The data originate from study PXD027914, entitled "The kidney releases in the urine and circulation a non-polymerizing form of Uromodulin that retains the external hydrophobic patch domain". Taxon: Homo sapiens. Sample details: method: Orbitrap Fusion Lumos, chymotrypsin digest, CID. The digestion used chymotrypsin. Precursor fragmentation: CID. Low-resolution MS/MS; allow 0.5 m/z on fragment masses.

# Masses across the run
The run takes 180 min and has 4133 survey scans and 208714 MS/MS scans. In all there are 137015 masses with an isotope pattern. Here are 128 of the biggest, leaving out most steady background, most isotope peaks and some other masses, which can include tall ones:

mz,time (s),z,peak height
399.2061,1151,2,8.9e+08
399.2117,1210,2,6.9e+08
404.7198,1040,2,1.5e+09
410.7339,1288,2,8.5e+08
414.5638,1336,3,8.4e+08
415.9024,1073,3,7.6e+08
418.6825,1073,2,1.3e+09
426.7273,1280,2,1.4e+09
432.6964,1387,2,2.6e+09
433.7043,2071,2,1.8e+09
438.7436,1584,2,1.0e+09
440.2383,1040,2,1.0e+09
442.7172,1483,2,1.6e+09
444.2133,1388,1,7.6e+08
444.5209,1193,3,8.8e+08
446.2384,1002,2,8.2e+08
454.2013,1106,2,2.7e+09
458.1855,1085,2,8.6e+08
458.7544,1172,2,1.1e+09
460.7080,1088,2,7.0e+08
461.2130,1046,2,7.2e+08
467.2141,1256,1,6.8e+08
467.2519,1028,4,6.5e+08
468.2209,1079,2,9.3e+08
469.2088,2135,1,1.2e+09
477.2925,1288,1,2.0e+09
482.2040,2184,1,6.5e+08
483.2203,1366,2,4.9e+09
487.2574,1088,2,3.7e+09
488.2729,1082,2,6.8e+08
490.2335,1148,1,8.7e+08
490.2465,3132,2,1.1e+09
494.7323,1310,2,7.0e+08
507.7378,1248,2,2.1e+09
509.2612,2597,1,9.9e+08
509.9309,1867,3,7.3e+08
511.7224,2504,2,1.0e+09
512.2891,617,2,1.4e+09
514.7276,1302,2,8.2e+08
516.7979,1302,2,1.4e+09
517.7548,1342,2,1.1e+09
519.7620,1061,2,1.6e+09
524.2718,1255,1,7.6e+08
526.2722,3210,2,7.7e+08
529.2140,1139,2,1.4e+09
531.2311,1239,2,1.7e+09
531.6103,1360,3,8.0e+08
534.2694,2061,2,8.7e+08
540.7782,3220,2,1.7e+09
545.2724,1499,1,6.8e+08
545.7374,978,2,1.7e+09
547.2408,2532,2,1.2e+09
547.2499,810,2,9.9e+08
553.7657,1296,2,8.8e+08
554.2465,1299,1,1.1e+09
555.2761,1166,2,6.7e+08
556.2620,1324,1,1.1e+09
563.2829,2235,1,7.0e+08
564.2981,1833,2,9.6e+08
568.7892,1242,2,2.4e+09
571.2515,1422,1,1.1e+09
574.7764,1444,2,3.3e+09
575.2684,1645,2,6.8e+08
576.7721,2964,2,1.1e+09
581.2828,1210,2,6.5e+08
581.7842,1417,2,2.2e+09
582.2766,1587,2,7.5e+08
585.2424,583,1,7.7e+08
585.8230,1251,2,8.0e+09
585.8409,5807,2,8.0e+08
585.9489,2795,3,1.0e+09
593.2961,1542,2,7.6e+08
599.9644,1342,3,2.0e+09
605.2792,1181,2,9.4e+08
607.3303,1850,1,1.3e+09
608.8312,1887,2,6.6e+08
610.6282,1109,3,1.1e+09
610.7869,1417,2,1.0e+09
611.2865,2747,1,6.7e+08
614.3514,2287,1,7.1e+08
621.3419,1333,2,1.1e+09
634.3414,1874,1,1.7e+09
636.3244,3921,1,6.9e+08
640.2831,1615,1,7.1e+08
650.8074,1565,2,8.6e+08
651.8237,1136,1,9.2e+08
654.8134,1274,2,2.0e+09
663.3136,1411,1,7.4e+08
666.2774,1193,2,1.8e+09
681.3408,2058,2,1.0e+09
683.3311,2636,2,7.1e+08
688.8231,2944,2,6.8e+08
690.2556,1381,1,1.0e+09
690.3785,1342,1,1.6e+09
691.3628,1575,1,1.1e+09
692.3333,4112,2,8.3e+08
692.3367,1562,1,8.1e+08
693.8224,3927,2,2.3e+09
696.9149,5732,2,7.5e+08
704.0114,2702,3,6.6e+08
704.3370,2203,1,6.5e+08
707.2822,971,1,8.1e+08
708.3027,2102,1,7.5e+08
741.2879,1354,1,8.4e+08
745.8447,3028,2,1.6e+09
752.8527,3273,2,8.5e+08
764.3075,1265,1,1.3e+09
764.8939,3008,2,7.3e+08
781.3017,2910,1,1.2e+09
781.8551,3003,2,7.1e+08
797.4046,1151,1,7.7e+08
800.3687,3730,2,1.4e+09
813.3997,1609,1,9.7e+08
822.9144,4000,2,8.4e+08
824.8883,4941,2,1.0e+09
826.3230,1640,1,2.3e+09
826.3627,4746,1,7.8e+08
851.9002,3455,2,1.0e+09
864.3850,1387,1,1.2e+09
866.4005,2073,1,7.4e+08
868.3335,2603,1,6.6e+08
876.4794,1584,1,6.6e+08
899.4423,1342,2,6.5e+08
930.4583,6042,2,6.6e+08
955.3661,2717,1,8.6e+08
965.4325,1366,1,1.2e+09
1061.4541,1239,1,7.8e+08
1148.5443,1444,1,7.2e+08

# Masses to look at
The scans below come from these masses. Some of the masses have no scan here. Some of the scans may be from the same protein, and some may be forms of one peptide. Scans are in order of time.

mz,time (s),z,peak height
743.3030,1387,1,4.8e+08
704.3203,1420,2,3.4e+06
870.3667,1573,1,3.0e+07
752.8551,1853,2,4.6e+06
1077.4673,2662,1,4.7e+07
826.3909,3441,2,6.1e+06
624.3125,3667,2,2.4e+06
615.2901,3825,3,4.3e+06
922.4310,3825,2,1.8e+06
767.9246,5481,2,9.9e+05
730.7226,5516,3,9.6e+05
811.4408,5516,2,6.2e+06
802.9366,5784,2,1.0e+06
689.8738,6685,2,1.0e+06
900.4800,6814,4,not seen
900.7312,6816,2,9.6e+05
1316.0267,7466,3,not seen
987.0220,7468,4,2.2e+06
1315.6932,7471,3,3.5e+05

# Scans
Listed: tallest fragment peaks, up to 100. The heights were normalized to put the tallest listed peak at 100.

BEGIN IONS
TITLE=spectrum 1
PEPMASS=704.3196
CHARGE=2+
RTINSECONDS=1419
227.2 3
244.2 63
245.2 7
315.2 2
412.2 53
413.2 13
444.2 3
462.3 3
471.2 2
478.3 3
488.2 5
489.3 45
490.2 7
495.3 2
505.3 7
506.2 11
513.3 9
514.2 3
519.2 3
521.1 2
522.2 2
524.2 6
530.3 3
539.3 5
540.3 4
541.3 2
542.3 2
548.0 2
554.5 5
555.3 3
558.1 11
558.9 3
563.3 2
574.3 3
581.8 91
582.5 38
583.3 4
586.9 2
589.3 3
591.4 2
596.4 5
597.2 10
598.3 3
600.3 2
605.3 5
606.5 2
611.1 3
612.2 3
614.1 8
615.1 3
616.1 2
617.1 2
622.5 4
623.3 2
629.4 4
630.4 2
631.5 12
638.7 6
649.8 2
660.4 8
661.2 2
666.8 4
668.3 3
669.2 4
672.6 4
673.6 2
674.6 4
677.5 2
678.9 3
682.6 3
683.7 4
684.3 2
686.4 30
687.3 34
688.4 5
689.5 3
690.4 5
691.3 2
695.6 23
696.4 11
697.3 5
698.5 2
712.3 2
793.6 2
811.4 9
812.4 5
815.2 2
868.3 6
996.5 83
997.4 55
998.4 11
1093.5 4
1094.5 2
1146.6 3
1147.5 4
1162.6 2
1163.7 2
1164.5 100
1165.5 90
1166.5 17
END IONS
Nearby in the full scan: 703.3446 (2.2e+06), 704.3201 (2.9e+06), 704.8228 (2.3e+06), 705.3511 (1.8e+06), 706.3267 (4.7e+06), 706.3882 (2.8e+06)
Interpretation: ALHC(cam)DVDGQPAPQ
ID confidence: 98%
Protein: Immunoglobulin superfamily containing leucine-rich repeat protein (ISLR, O14498)
Identified fragments: 227.2 = y2-NH3, 244.2 = y2, 315.2 = y3, 412.2 = y4, 413.2 = y4 13C, 540.3 = y5, 597.2 = b5 or y6, 631.5 = b12++, 695.6 = precursor-H2O++, 696.4 = b6, 697.3 = b6 13C, 712.3 = y7, 811.4 = y8 or b7, 868.3 = b8, 996.5 = b9, 997.4 = b9 13C, 1093.5 = b10, 1094.5 = b10 13C, 1146.6 = b11-H2O, 1147.5 = b11-NH3, 1164.5 = b11, 1165.5 = b11 13C

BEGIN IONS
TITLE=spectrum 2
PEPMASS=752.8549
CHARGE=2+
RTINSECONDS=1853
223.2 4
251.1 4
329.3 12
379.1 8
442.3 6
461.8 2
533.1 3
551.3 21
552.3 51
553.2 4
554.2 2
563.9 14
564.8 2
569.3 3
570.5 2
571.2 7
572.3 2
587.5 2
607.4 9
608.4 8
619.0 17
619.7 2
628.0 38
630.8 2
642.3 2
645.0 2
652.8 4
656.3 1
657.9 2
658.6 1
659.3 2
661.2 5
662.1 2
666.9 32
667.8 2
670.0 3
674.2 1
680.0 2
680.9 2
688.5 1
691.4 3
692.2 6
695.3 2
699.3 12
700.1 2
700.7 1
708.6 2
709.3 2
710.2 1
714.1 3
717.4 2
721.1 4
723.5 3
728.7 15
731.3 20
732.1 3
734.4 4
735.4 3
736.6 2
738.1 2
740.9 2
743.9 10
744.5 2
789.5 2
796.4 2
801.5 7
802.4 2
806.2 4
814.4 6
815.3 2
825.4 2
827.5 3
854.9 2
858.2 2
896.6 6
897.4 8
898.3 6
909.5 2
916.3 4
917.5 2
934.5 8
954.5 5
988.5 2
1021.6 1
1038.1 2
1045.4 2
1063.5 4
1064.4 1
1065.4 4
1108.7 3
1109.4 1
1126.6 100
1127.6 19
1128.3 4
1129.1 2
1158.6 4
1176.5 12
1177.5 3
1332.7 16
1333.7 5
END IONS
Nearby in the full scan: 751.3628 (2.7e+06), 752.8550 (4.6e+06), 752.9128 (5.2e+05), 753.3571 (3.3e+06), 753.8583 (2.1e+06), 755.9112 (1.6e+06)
Interpretation: SYQPSQDGAELRPG
ID confidence: 99%
Protein: Immunoglobulin superfamily containing leucine-rich repeat protein (ISLR, O14498)
Identified fragments: 223.2 = a2, 251.1 = b2, 329.3 = y3, 379.1 = b3, 442.3 = y4, 563.9 = y11++, 571.2 = y5, 572.3 = y5 13C, 619.0 = y12-H2O++, 628.0 = y12++, 642.3 = y6, 666.9 = b12++, 691.4 = b6, 699.3 = y7, 743.9 = precursor-H2O++, 806.2 = b7, 814.4 = y8, 815.3 = y8 13C, 934.5 = b9, 1063.5 = b10, 1064.4 = b10 13C, 1126.6 = y11, 1127.6 = y11 13C, 1158.6 = b11-H2O, 1176.5 = b11, 1177.5 = b11 13C, 1332.7 = b12, 1333.7 = b12 13C

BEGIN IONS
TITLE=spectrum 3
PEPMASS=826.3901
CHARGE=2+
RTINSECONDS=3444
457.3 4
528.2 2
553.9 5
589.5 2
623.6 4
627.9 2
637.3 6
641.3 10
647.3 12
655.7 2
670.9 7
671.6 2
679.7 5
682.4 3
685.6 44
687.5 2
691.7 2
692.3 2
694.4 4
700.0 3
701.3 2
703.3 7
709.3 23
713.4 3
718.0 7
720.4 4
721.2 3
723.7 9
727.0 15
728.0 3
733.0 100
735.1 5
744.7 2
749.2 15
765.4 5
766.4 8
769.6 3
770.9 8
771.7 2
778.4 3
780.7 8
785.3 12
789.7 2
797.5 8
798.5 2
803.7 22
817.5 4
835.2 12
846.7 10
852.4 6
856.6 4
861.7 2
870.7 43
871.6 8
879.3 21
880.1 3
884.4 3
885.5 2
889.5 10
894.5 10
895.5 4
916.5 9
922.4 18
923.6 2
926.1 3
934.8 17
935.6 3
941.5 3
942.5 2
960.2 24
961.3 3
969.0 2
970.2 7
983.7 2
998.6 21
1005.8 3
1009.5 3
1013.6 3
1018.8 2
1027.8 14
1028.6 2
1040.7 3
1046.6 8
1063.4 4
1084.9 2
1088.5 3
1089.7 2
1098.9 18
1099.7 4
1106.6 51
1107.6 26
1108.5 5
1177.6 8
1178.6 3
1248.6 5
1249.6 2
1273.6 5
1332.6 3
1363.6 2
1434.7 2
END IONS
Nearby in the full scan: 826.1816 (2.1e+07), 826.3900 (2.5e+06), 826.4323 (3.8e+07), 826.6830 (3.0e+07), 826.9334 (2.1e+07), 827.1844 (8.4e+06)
Relative to scan 2, this peptide measures about 147.07 Da heavier. The peaks in common include that scan's b10 and b12. Moved by the same mass: scan 2's y4 to 589.5 (y5 here), y7 to 846.7 (y8 here), y11 to 1273.6 (y12 here).
Interpretation: SYQPSQDGAELRPGF
ID confidence: 90%
Protein: Immunoglobulin superfamily containing leucine-rich repeat protein (ISLR, O14498)
Identified fragments: 589.5 = y5, 846.7 = y8, 916.5 = b9-H2O, 1063.4 = b10, 1273.6 = y12, 1332.6 = b12

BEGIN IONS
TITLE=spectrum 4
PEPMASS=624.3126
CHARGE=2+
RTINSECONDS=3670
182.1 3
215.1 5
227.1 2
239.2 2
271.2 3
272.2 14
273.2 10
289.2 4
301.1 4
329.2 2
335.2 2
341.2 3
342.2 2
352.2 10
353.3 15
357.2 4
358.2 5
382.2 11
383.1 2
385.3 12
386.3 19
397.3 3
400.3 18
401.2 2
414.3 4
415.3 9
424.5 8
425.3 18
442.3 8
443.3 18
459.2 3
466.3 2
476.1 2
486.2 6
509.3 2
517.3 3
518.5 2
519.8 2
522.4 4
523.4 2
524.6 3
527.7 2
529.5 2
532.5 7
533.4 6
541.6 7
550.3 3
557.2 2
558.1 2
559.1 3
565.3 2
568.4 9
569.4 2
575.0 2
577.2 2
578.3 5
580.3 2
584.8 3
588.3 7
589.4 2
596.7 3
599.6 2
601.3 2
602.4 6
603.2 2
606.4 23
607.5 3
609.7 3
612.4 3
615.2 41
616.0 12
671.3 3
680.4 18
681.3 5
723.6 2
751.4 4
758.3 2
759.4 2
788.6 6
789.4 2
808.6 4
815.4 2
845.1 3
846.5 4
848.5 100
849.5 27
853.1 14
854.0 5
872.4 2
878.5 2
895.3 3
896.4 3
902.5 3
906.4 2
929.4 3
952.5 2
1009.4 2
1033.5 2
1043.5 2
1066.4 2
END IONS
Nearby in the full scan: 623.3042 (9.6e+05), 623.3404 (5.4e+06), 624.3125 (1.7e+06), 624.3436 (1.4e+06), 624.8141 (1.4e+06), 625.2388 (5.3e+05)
Interpretation: VDGQPAPQLHW
ID confidence: 99%
Protein: Immunoglobulin superfamily containing leucine-rich repeat protein (ISLR, O14498)
Identified fragments: 215.1 = b2, 272.2 = b3, 342.2 = y2, 382.2 = b4-H2O, 400.3 = b4, 401.2 = b4 13C, 550.3 = b6-H2O, 565.3 = y4-H2O, 568.4 = b6, 569.4 = b6 13C, 615.2 = precursor-H2O++, 680.4 = y5, 681.3 = y5 13C, 751.4 = y6, 848.5 = y7, 849.5 = y7 13C

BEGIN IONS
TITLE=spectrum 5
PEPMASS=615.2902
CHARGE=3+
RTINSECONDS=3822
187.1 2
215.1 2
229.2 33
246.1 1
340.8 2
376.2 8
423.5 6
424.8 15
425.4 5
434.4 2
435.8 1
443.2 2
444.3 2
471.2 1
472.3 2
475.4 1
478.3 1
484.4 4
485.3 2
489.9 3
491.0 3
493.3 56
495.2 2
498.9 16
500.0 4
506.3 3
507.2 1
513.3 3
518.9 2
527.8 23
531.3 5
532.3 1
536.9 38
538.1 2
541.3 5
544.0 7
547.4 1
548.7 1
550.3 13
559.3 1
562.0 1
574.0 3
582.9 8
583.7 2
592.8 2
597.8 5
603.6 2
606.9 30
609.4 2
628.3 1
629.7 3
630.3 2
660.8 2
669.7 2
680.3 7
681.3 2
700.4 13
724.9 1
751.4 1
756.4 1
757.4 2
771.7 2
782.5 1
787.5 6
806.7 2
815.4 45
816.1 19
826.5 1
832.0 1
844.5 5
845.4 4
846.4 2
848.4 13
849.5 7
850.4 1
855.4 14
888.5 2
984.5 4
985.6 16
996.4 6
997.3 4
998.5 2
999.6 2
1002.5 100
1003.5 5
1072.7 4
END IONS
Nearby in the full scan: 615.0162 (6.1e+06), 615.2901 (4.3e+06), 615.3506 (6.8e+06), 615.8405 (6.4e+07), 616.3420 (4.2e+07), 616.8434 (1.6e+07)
Against scan 1, the neutral mass is about 436.22 Da heavier. Shared peaks include scan 1's b9. Shifted by that mass: that scan's y2 to 680.3 (y5 here), y4 to 848.4 (y7 here).
Interpretation: ALHC(cam)DVDGQPAPQLHW
ID confidence: 90%
Protein: Immunoglobulin superfamily containing leucine-rich repeat protein (ISLR, O14498)
Identified fragments: 187.1 = y1-H2O, 376.2 = y6++, 424.8 = y7++, 498.9 = b9++, 582.9 = b11++, 680.3 = y5, 681.3 = y5 13C, 848.4 = y7, 849.5 = y7 13C, 996.4 = b9, 997.3 = b9 13C

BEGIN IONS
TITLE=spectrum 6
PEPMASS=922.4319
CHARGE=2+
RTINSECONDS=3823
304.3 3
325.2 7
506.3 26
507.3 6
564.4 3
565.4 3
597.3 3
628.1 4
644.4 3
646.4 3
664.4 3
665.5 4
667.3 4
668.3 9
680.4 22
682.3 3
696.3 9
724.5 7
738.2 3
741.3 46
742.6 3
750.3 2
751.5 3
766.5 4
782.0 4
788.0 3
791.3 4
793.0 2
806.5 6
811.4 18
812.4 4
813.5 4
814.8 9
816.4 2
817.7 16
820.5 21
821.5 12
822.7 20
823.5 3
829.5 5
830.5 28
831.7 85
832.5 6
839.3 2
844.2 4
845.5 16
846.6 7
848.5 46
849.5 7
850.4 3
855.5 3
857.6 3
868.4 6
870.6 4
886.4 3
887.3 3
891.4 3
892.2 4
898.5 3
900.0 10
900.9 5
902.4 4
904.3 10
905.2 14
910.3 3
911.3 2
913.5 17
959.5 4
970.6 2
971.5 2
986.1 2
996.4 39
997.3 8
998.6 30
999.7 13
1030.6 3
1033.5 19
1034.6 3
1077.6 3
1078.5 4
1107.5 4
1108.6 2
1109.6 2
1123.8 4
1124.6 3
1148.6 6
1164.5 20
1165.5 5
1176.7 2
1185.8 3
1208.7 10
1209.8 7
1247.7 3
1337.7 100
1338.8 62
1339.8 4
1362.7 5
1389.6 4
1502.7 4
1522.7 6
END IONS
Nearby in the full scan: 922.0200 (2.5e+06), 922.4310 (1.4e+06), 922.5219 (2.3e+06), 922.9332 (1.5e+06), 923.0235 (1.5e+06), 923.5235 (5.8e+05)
Same neutral mass as scan 5, at another charge and at about the same time. Shared peaks include that scan's b9, y5 and y7.
Interpretation: ALHC(cam)DVDGQPAPQLHW
ID confidence: 99%
Protein: Immunoglobulin superfamily containing leucine-rich repeat protein (ISLR, O14498)
Identified fragments: 597.3 = b5, 668.3 = a6, 680.4 = y5, 696.3 = b6, 751.5 = y6, 811.4 = b7, 812.4 = b7 13C, 820.5 = b15++, 830.5 = y7-H2O or y14++, 848.5 = y7, 849.5 = y7 13C, 868.4 = b8, 913.5 = precursor-H2O++, 959.5 = y8-NH3, 996.4 = b9, 997.3 = b9 13C, 1033.5 = y9, 1034.6 = y9 13C, 1148.6 = y10, 1164.5 = b11, 1165.5 = b11 13C, 1247.7 = y11, 1362.7 = y12, 1389.6 = b13, 1502.7 = b14, 1522.7 = y13

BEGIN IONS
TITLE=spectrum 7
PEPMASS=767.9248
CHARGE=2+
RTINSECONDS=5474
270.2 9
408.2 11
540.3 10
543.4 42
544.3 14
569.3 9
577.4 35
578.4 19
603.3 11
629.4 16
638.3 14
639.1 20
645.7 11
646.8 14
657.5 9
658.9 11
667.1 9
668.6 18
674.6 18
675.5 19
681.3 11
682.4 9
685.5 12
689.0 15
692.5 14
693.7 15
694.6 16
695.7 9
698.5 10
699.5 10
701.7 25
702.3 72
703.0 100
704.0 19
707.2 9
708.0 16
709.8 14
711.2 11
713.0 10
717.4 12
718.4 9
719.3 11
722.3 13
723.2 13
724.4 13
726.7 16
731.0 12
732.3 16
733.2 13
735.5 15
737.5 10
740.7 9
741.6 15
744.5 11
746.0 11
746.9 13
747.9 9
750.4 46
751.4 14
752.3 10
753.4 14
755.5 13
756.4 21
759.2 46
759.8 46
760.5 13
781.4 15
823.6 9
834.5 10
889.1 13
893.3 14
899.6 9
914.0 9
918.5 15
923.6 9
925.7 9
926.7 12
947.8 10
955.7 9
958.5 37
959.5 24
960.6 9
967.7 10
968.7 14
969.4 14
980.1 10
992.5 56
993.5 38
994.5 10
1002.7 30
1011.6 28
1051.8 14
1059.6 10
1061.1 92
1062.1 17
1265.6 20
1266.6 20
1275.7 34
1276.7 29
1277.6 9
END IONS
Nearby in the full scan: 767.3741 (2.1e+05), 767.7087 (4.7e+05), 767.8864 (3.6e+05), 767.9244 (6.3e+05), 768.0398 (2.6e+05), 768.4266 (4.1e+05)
Interpretation: RLPPLPC(cam)SAPSVQL
ID confidence: 99%
Protein: Immunoglobulin superfamily containing leucine-rich repeat protein (ISLR, O14498)
Identified fragments: 270.2 = b2, 543.4 = y5, 544.3 = y5 13C, 577.4 = b5, 657.5 = b6-NH3, 702.3 = b13++, 759.2 = precursor-H2O++, 759.8 = precursor-NH3++, 834.5 = b7, 958.5 = y9, 959.5 = y9 13C, 992.5 = b9, 993.5 = b9 13C, 1265.6 = y12, 1266.6 = y12 13C, 1275.7 = b12, 1276.7 = b12 13C

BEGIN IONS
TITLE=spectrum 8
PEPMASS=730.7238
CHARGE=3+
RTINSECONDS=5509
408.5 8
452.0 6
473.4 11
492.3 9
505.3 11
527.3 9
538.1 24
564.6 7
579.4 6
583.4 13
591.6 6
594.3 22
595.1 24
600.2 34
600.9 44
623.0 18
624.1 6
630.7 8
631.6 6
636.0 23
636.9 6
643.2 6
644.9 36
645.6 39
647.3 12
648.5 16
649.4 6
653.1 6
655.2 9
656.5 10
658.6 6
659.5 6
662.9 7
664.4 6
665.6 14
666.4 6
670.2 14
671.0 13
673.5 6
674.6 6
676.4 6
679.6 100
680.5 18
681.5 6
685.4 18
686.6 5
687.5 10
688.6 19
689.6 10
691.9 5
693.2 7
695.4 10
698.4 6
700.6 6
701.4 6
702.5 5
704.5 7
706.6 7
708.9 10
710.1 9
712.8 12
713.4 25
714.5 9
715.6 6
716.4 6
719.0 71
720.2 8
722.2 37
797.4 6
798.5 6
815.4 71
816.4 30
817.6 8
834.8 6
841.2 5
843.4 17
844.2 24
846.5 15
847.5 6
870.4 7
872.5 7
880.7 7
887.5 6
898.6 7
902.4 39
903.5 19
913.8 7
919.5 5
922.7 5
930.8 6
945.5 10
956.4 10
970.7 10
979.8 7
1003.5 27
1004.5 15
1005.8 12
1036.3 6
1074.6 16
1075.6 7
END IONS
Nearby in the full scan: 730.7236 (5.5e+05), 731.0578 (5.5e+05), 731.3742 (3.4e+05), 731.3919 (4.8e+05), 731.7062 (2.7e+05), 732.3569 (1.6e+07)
Interpretation: HIQIPSGIVEITSPNVGTDGR
ID confidence: 99%
Protein: Immunoglobulin superfamily containing leucine-rich repeat protein (ISLR, O14498)
Identified fragments: 473.4 = b9++, 492.3 = b4, 505.3 = y5, 538.1 = b10++, 594.3 = b11++, 636.0 = b12-H2O++, 644.9 = b12++, 676.4 = b6, 679.6 = b13-H2O++, 688.6 = b13++, 797.4 = y8-H2O, 815.4 = y8, 816.4 = y8 13C, 843.4 = b16++, 846.5 = b8, 847.5 = b8 13C, 902.4 = y9, 903.5 = y9 13C, 945.5 = b9, 970.7 = y19++, 1003.5 = y10, 1004.5 = y10 13C, 1074.6 = b10, 1075.6 = b10 13C

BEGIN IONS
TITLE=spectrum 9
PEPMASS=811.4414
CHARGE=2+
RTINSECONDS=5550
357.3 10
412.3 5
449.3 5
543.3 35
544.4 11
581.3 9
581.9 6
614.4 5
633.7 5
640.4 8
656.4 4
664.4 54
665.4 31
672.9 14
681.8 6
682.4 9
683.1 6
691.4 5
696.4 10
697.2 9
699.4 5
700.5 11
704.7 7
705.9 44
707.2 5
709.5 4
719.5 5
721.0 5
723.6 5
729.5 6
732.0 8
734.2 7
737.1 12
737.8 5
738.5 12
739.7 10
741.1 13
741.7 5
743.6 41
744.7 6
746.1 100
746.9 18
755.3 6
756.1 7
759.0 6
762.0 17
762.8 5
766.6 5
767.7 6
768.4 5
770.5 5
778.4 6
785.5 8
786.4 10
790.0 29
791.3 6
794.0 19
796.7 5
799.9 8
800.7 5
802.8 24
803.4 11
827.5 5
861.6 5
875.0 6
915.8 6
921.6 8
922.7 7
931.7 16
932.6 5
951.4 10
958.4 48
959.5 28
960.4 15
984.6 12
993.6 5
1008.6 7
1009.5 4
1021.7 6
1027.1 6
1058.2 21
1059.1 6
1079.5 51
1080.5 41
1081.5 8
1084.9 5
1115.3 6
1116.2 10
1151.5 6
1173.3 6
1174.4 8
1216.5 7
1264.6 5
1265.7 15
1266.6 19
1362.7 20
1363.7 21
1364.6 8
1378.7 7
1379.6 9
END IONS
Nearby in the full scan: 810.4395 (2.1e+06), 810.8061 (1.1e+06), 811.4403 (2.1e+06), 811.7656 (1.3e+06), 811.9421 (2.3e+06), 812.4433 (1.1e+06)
Relative to scan 7, the neutral mass is about 87.03 Da heavier. Shared peaks include scan 7's y5, y9 and y12. Shifted by that mass: that scan's b2 to 357.3 (b3 here), b5 to 664.4 (b6 here), b7 to 921.6 (b8 here), b9 to 1079.5 (b10 here), b12 to 1362.7 (b13 here).
Interpretation: SRLPPLPC(cam)SAPSVQL
ID confidence: 99%
Protein: Immunoglobulin superfamily containing leucine-rich repeat protein (ISLR, O14498)
Identified fragments: 357.3 = b3, 543.3 = y5, 544.4 = y5 13C, 614.4 = y6, 664.4 = b6, 665.4 = b6 13C, 746.1 = b14++, 802.8 = precursor-H2O++, 921.6 = b8, 958.4 = y9, 959.5 = y9 13C, 1008.6 = b9, 1009.5 = b9 13C, 1079.5 = b10, 1080.5 = b10 13C, 1265.7 = y12, 1362.7 = b13, 1378.7 = y13

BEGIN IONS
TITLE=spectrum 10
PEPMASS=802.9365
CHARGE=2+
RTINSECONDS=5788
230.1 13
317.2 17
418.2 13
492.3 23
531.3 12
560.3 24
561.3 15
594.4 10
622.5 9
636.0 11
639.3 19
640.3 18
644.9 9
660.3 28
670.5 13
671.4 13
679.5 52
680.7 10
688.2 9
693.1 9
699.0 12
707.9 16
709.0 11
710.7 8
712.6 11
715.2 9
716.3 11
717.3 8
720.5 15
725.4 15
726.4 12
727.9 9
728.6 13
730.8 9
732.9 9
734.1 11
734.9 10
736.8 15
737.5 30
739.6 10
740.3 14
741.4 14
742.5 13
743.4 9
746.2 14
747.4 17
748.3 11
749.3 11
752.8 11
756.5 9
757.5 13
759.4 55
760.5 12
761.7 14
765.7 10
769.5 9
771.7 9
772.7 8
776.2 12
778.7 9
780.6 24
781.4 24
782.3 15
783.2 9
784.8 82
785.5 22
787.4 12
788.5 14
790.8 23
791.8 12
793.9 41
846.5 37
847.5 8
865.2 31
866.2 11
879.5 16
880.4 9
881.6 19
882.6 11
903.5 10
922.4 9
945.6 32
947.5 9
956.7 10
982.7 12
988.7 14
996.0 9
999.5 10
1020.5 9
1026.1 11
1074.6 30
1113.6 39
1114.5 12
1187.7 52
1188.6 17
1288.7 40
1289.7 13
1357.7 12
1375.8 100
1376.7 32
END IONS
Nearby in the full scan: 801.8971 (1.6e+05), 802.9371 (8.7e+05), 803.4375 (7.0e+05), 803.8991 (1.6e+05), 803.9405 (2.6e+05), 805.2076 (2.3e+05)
Against scan 8, this peptide measures about 585.29 Da lighter. Shared peaks include scan 8's b4, b8, b9 and b10. Shifted by that mass: that scan's y8 to 230.1 (y2 here), y9 to 317.2 (y3 here), y10 to 418.2 (y4 here).
Interpretation: HIQIPSGIVEITSPN
ID confidence: 99%
Protein: Immunoglobulin superfamily containing leucine-rich repeat protein (ISLR, O14498)
Identified fragments: 230.1 = y2, 317.2 = y3, 418.2 = y4, 492.3 = b4, 531.3 = y5, 660.3 = y6, 741.4 = y7-H2O, 759.4 = y7, 760.5 = y7 13C, 793.9 = precursor-H2O++, 846.5 = b8, 847.5 = b8 13C, 945.6 = b9, 999.5 = y10-NH3, 1074.6 = b10, 1113.6 = y11, 1114.5 = y11 13C, 1187.7 = b11, 1188.6 = b11 13C, 1288.7 = b12, 1289.7 = b12 13C, 1375.8 = b13, 1376.7 = b13 13C

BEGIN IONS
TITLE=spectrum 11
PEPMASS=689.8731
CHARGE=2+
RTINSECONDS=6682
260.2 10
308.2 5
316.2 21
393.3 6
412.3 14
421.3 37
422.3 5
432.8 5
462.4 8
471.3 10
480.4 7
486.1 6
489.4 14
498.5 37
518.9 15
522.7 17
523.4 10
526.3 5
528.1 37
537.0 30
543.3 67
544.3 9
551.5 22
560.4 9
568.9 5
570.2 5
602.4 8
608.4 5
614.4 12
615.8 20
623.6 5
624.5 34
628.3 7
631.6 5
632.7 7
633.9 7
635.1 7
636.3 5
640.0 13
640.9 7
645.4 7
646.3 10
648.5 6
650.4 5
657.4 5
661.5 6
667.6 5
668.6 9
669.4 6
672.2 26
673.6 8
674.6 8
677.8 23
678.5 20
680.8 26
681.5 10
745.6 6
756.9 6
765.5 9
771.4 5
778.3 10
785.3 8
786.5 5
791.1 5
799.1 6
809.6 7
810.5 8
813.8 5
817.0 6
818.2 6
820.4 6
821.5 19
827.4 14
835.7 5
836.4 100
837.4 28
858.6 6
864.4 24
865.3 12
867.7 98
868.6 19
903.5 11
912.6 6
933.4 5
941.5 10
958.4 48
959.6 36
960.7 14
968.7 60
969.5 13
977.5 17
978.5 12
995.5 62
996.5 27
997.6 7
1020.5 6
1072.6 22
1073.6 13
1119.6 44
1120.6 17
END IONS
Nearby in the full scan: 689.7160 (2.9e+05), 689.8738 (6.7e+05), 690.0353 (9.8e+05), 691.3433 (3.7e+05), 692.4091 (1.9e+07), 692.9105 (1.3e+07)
Relative to scan 7, this peptide measures about 156.10 Da lighter. Recurring here: scan 7's y5 and y9. Moved by the same mass: that scan's b5 to 421.3 (b4 here), b7 to 678.5 (b6 here), b9 to 836.4 (b8 here), b12 to 1119.6 (b11 here).
Interpretation: LPPLPC(cam)SAPSVQL
ID confidence: 98%
Protein: Immunoglobulin superfamily containing leucine-rich repeat protein (ISLR, O14498)
Identified fragments: 260.2 = y2, 308.2 = b3, 393.3 = a4, 421.3 = b4, 422.3 = b4 13C, 526.3 = y5-NH3, 543.3 = y5, 544.3 = y5 13C, 614.4 = y6, 650.4 = a6, 678.5 = b6, 680.8 = precursor-H2O++, 765.5 = b7, 836.4 = b8, 837.4 = b8 13C, 958.4 = y9, 959.6 = y9 13C, 1020.5 = b10, 1119.6 = b11, 1120.6 = b11 13C

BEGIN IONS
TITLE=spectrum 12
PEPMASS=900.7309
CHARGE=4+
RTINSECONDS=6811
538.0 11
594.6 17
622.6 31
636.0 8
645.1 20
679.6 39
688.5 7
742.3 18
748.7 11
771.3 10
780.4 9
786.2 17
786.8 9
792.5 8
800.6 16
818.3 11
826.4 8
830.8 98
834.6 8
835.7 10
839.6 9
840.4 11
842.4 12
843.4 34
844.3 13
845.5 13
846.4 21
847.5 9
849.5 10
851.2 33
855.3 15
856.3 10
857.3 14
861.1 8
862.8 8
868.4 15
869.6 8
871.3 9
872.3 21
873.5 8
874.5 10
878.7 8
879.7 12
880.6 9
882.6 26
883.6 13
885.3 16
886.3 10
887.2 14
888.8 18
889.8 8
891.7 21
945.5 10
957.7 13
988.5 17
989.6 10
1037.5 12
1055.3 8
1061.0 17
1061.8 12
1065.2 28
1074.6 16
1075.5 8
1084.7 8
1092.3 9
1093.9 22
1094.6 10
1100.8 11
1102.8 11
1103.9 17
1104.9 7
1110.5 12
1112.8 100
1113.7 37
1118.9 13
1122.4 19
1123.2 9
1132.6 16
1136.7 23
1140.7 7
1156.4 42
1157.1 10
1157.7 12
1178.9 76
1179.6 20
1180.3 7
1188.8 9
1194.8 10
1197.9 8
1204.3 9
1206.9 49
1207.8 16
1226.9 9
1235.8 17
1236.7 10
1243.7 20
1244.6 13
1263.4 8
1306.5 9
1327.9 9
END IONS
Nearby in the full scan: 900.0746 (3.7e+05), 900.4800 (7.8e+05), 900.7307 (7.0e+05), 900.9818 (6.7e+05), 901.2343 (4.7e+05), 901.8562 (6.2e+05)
Interpretation: HIQIPSGIVEITSPNVGTDGRALPGTPVASSQPRF via the M+1 peak
ID confidence: 98%
Protein: Immunoglobulin superfamily containing leucine-rich repeat protein (ISLR, O14498)
Identified fragments: 538.0 = b10++, 594.6 = b11++, 622.6 = y12++, 645.1 = b12++, 688.5 = b13++, 792.5 = y7 or y15++, 843.4 = b16++, 846.4 = b8, 847.5 = b8 13C, 872.3 = b17++, 878.7 = y17++, 945.5 = b9, 957.7 = y19++, 988.5 = y9, 989.6 = y9 13C, 1074.6 = b10, 1075.5 = b10 13C, 1112.8 = y22++, 1122.4 = b22++, 1156.4 = y23++, 1178.9 = b23++, 1206.9 = y24++, 1243.7 = y12, 1244.6 = y12 13C, 1263.4 = y25++, 1306.5 = b26++, 1327.9 = y26++

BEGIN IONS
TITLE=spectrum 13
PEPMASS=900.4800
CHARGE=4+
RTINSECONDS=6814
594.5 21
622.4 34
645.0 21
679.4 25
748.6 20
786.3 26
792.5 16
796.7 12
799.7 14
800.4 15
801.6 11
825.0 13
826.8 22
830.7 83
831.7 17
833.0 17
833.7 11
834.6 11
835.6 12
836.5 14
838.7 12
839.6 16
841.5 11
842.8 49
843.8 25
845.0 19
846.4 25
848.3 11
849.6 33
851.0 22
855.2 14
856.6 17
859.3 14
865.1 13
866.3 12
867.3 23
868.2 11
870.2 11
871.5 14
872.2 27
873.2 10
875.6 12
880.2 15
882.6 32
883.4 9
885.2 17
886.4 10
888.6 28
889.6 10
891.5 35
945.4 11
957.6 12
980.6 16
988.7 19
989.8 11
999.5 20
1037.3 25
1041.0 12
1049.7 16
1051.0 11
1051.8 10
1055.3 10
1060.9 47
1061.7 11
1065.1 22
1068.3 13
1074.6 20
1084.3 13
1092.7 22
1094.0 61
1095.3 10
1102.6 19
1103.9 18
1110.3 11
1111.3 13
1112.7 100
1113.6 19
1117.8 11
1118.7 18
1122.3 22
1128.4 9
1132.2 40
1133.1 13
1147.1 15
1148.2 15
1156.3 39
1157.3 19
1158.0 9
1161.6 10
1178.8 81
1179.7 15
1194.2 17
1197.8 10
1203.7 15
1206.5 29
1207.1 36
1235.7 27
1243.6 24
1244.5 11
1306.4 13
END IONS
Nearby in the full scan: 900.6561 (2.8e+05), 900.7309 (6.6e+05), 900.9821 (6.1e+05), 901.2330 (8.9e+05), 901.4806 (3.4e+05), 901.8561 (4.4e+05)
Compared with scan 8, the neutral mass is about 1408.74 Da heavier. Recurring here: scan 8's b8, b9 and b10.
Interpretation: HIQIPSGIVEITSPNVGTDGRALPGTPVASSQPRF
ID confidence: 90%
Protein: Immunoglobulin superfamily containing leucine-rich repeat protein (ISLR, O14498)
Identified fragments: 622.4 = y12++, 792.5 = y7 or y15++, 842.8 = y25+++, 846.4 = b8, 872.2 = b17++, 891.5 = y8, 945.4 = b9, 957.6 = y19++, 1060.9 = b32+++, 1074.6 = b10, 1112.7 = y22++, 1122.3 = b22++, 1156.3 = y23++, 1178.8 = b23++, 1243.6 = y12, 1244.5 = y12 13C, 1306.4 = b26++

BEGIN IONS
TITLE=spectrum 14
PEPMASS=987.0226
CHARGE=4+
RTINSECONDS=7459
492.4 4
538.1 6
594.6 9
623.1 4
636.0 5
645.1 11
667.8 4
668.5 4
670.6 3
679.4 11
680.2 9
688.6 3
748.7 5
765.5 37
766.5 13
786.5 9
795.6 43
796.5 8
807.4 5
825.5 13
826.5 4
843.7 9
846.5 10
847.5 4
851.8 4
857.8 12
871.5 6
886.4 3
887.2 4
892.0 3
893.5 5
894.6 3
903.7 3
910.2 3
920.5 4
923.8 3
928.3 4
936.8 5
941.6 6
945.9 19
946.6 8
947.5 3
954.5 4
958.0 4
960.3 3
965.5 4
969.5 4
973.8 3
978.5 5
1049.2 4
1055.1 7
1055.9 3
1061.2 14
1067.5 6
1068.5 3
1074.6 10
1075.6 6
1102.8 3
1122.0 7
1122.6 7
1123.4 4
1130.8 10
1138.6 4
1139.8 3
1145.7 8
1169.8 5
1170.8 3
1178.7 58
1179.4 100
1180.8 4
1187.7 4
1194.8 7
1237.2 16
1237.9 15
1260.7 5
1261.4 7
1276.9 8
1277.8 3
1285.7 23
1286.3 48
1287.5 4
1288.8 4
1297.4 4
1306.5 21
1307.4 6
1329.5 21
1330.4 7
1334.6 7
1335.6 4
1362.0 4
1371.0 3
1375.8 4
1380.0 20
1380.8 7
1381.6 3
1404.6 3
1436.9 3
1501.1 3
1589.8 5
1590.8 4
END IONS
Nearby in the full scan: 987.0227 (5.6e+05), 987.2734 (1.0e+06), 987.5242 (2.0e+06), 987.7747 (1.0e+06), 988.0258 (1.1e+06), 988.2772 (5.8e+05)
Relative to scan 13, the neutral mass is about 346.17 Da heavier. The peaks in common include scan 13's b8, b10, b23++, b26++ and b32+++. Shifted by that mass, divided by the ion's charge: that scan's y12 to 1589.8 (y15 here), y12++ to 795.6 (y15++ here), y19++ to 1130.8 (y22++ here), y22++ to 1285.7 (y25++ here), y23++ to 1329.5 (y26++ here).
Interpretation: HIQIPSGIVEITSPNVGTDGRALPGTPVASSQPRFQAF
ID confidence: 99%
Protein: Immunoglobulin superfamily containing leucine-rich repeat protein (ISLR, O14498)
Identified fragments: 492.4 = b4, 594.6 = b11++, 645.1 = b12++, 668.5 = y5, 765.5 = y6, 766.5 = y6 13C, 786.5 = b23+++ or y15-H2O++, 795.6 = y15++, 825.5 = y24+++, 843.7 = b16++, 846.5 = b8, 847.5 = b8 13C, 857.8 = y25+++, 893.5 = y7, 894.6 = y7 13C, 1061.2 = b32+++, 1067.5 = y9, 1068.5 = y9 13C, 1074.6 = b10, 1075.6 = b10 13C, 1130.8 = y22++, 1138.6 = y10, 1139.8 = y10 13C, 1178.7 = b23++, 1187.7 = b11, 1237.2 = y24++ or b36+++, 1285.7 = y25++, 1306.5 = b26++, 1329.5 = y26++, 1334.6 = y12, 1335.6 = y12 13C, 1375.8 = b13, 1380.0 = y27++, 1589.8 = y15

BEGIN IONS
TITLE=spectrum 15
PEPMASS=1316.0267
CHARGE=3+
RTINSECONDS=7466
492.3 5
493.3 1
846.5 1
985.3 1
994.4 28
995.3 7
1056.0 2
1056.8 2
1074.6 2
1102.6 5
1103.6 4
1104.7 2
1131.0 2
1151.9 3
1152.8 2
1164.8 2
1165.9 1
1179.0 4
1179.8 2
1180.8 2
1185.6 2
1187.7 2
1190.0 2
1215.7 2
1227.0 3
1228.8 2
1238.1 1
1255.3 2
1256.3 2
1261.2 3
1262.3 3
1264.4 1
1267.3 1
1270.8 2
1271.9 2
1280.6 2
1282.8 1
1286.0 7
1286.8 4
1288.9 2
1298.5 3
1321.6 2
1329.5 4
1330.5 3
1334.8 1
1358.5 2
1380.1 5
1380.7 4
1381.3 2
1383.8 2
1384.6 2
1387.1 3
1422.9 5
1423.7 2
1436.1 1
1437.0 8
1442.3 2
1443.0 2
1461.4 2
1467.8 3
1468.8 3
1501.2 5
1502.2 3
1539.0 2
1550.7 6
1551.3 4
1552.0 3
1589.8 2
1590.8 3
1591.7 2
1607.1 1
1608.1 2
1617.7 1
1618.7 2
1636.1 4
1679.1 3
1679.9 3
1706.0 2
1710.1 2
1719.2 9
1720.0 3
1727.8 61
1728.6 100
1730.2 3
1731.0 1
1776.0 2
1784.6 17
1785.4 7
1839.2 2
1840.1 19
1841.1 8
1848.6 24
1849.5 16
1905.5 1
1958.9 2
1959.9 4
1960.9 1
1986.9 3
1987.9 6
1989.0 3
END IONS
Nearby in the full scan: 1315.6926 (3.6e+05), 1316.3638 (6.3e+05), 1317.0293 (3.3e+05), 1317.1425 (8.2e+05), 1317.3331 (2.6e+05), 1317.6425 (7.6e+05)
Interpretation: HIQIPSGIVEITSPN(deam)VGTDGRALPGTPVASSQPRFQAF
ID confidence: 15%
Other candidates: HIQIPSGIVEITSPNVGTDGRALPGTPVASSQ(deam)PRFQAF 10%; HIQIPSGIVEITSPNVGTDGRALPGTPVASSQPRFQ(deam)AF 5%
Positional isomers that this scan does not fully resolve.
Protein: Immunoglobulin superfamily containing leucine-rich repeat protein (ISLR, O14498), if the peptide is right
Identified fragments, taking the likeliest candidate: 492.3 = b4, 493.3 = b4 13C, 994.4 = y19++, 1187.7 = b11, 1437.0 = y28++, 1501.2 = y29++, 1589.8 = y15, 1636.1 = y32++, 1719.2 = y34-H2O++ or y34-NH3++, 1727.8 = y34++, 1784.6 = y35++, 1848.6 = y36++, 1959.9 = b19, 1960.9 = b19 13C, 1986.9 = y19

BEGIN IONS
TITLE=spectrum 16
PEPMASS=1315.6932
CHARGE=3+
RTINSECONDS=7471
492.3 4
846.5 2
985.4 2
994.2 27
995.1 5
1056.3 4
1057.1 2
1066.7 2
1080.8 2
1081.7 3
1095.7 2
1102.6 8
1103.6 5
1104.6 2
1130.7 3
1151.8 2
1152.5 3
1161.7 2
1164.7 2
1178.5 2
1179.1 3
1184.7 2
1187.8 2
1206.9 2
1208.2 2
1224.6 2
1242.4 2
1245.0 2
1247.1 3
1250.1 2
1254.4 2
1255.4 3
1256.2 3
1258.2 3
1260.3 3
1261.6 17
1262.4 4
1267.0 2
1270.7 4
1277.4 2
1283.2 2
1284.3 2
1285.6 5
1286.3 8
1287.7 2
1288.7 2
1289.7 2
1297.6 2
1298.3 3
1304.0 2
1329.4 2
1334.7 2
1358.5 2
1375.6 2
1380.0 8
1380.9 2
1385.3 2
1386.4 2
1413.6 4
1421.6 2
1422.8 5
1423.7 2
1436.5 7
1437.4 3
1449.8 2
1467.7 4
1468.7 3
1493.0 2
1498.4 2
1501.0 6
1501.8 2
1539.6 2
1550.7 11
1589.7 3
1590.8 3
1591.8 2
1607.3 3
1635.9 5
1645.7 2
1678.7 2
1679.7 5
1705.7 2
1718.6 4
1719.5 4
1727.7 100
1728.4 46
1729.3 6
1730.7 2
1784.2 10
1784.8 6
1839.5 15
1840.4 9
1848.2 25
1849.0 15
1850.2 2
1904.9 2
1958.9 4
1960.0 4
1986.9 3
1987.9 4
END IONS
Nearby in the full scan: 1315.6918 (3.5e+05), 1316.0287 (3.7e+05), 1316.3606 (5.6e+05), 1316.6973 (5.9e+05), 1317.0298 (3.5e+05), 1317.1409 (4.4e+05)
Same neutral mass as scan 14, in a different charge state and at about the same time. Shared peaks include that scan's b4, b13, y15, y22++, y25++, y26++ and y27++.
Interpretation: HIQIPSGIVEITSPNVGTDGRALPGTPVASSQPRFQAF
ID confidence: 99%
Protein: Immunoglobulin superfamily containing leucine-rich repeat protein (ISLR, O14498)
Identified fragments: 492.3 = b4, 994.2 = y19++, 1130.7 = y22++, 1270.7 = b12-H2O, 1285.6 = y25++, 1329.4 = y26++, 1375.6 = b13, 1380.0 = y27++, 1436.5 = y28++, 1501.0 = y29++, 1550.7 = y30++, 1589.7 = y15, 1727.7 = y34++, 1784.2 = y35++, 1848.2 = y36++, 1958.9 = b19, 1960.0 = b19 13C

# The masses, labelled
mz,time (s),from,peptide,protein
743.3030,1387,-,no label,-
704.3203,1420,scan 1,ALHC(cam)DVDGQPAPQ,ISLR
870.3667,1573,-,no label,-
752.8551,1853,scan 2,SYQPSQDGAELRPG,ISLR
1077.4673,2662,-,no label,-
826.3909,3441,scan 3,SYQPSQDGAELRPGF,ISLR
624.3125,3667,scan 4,VDGQPAPQLHW,ISLR
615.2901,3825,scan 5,ALHC(cam)DVDGQPAPQLHW,ISLR
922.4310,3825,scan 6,ALHC(cam)DVDGQPAPQLHW,ISLR
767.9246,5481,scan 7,RLPPLPC(cam)SAPSVQL,ISLR
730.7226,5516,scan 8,HIQIPSGIVEITSPNVGTDGR,ISLR
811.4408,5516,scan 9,SRLPPLPC(cam)SAPSVQL,ISLR
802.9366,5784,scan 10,HIQIPSGIVEITSPN,ISLR
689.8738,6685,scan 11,LPPLPC(cam)SAPSVQL,ISLR
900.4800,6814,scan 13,HIQIPSGIVEITSPNVGTDGRALPGTPVASSQPRF,ISLR
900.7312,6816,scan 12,HIQIPSGIVEITSPNVGTDGRALPGTPVASSQPRF via the M+1 peak,ISLR
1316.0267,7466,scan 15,HIQIPSGIVEITSPN(deam)VGTDGRALPGTPVASSQPRFQAF (only a guess),"ISLR, if the peptide is right"
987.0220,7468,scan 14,HIQIPSGIVEITSPNVGTDGRALPGTPVASSQPRFQAF,ISLR
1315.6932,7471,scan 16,HIQIPSGIVEITSPNVGTDGRALPGTPVASSQPRFQAF,ISLR

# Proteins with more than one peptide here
- Scans 1, 2, 3, 4, 5, 6, 7, 8, 9, 10, 11, 12, 13, 14 and 16: 12 peptides of Immunoglobulin superfamily containing leucine-rich repeat protein (ISLR, O14498). These scans cover residues 222-251 and 254-307 of its 428 residues. Scan 15 may belong here too.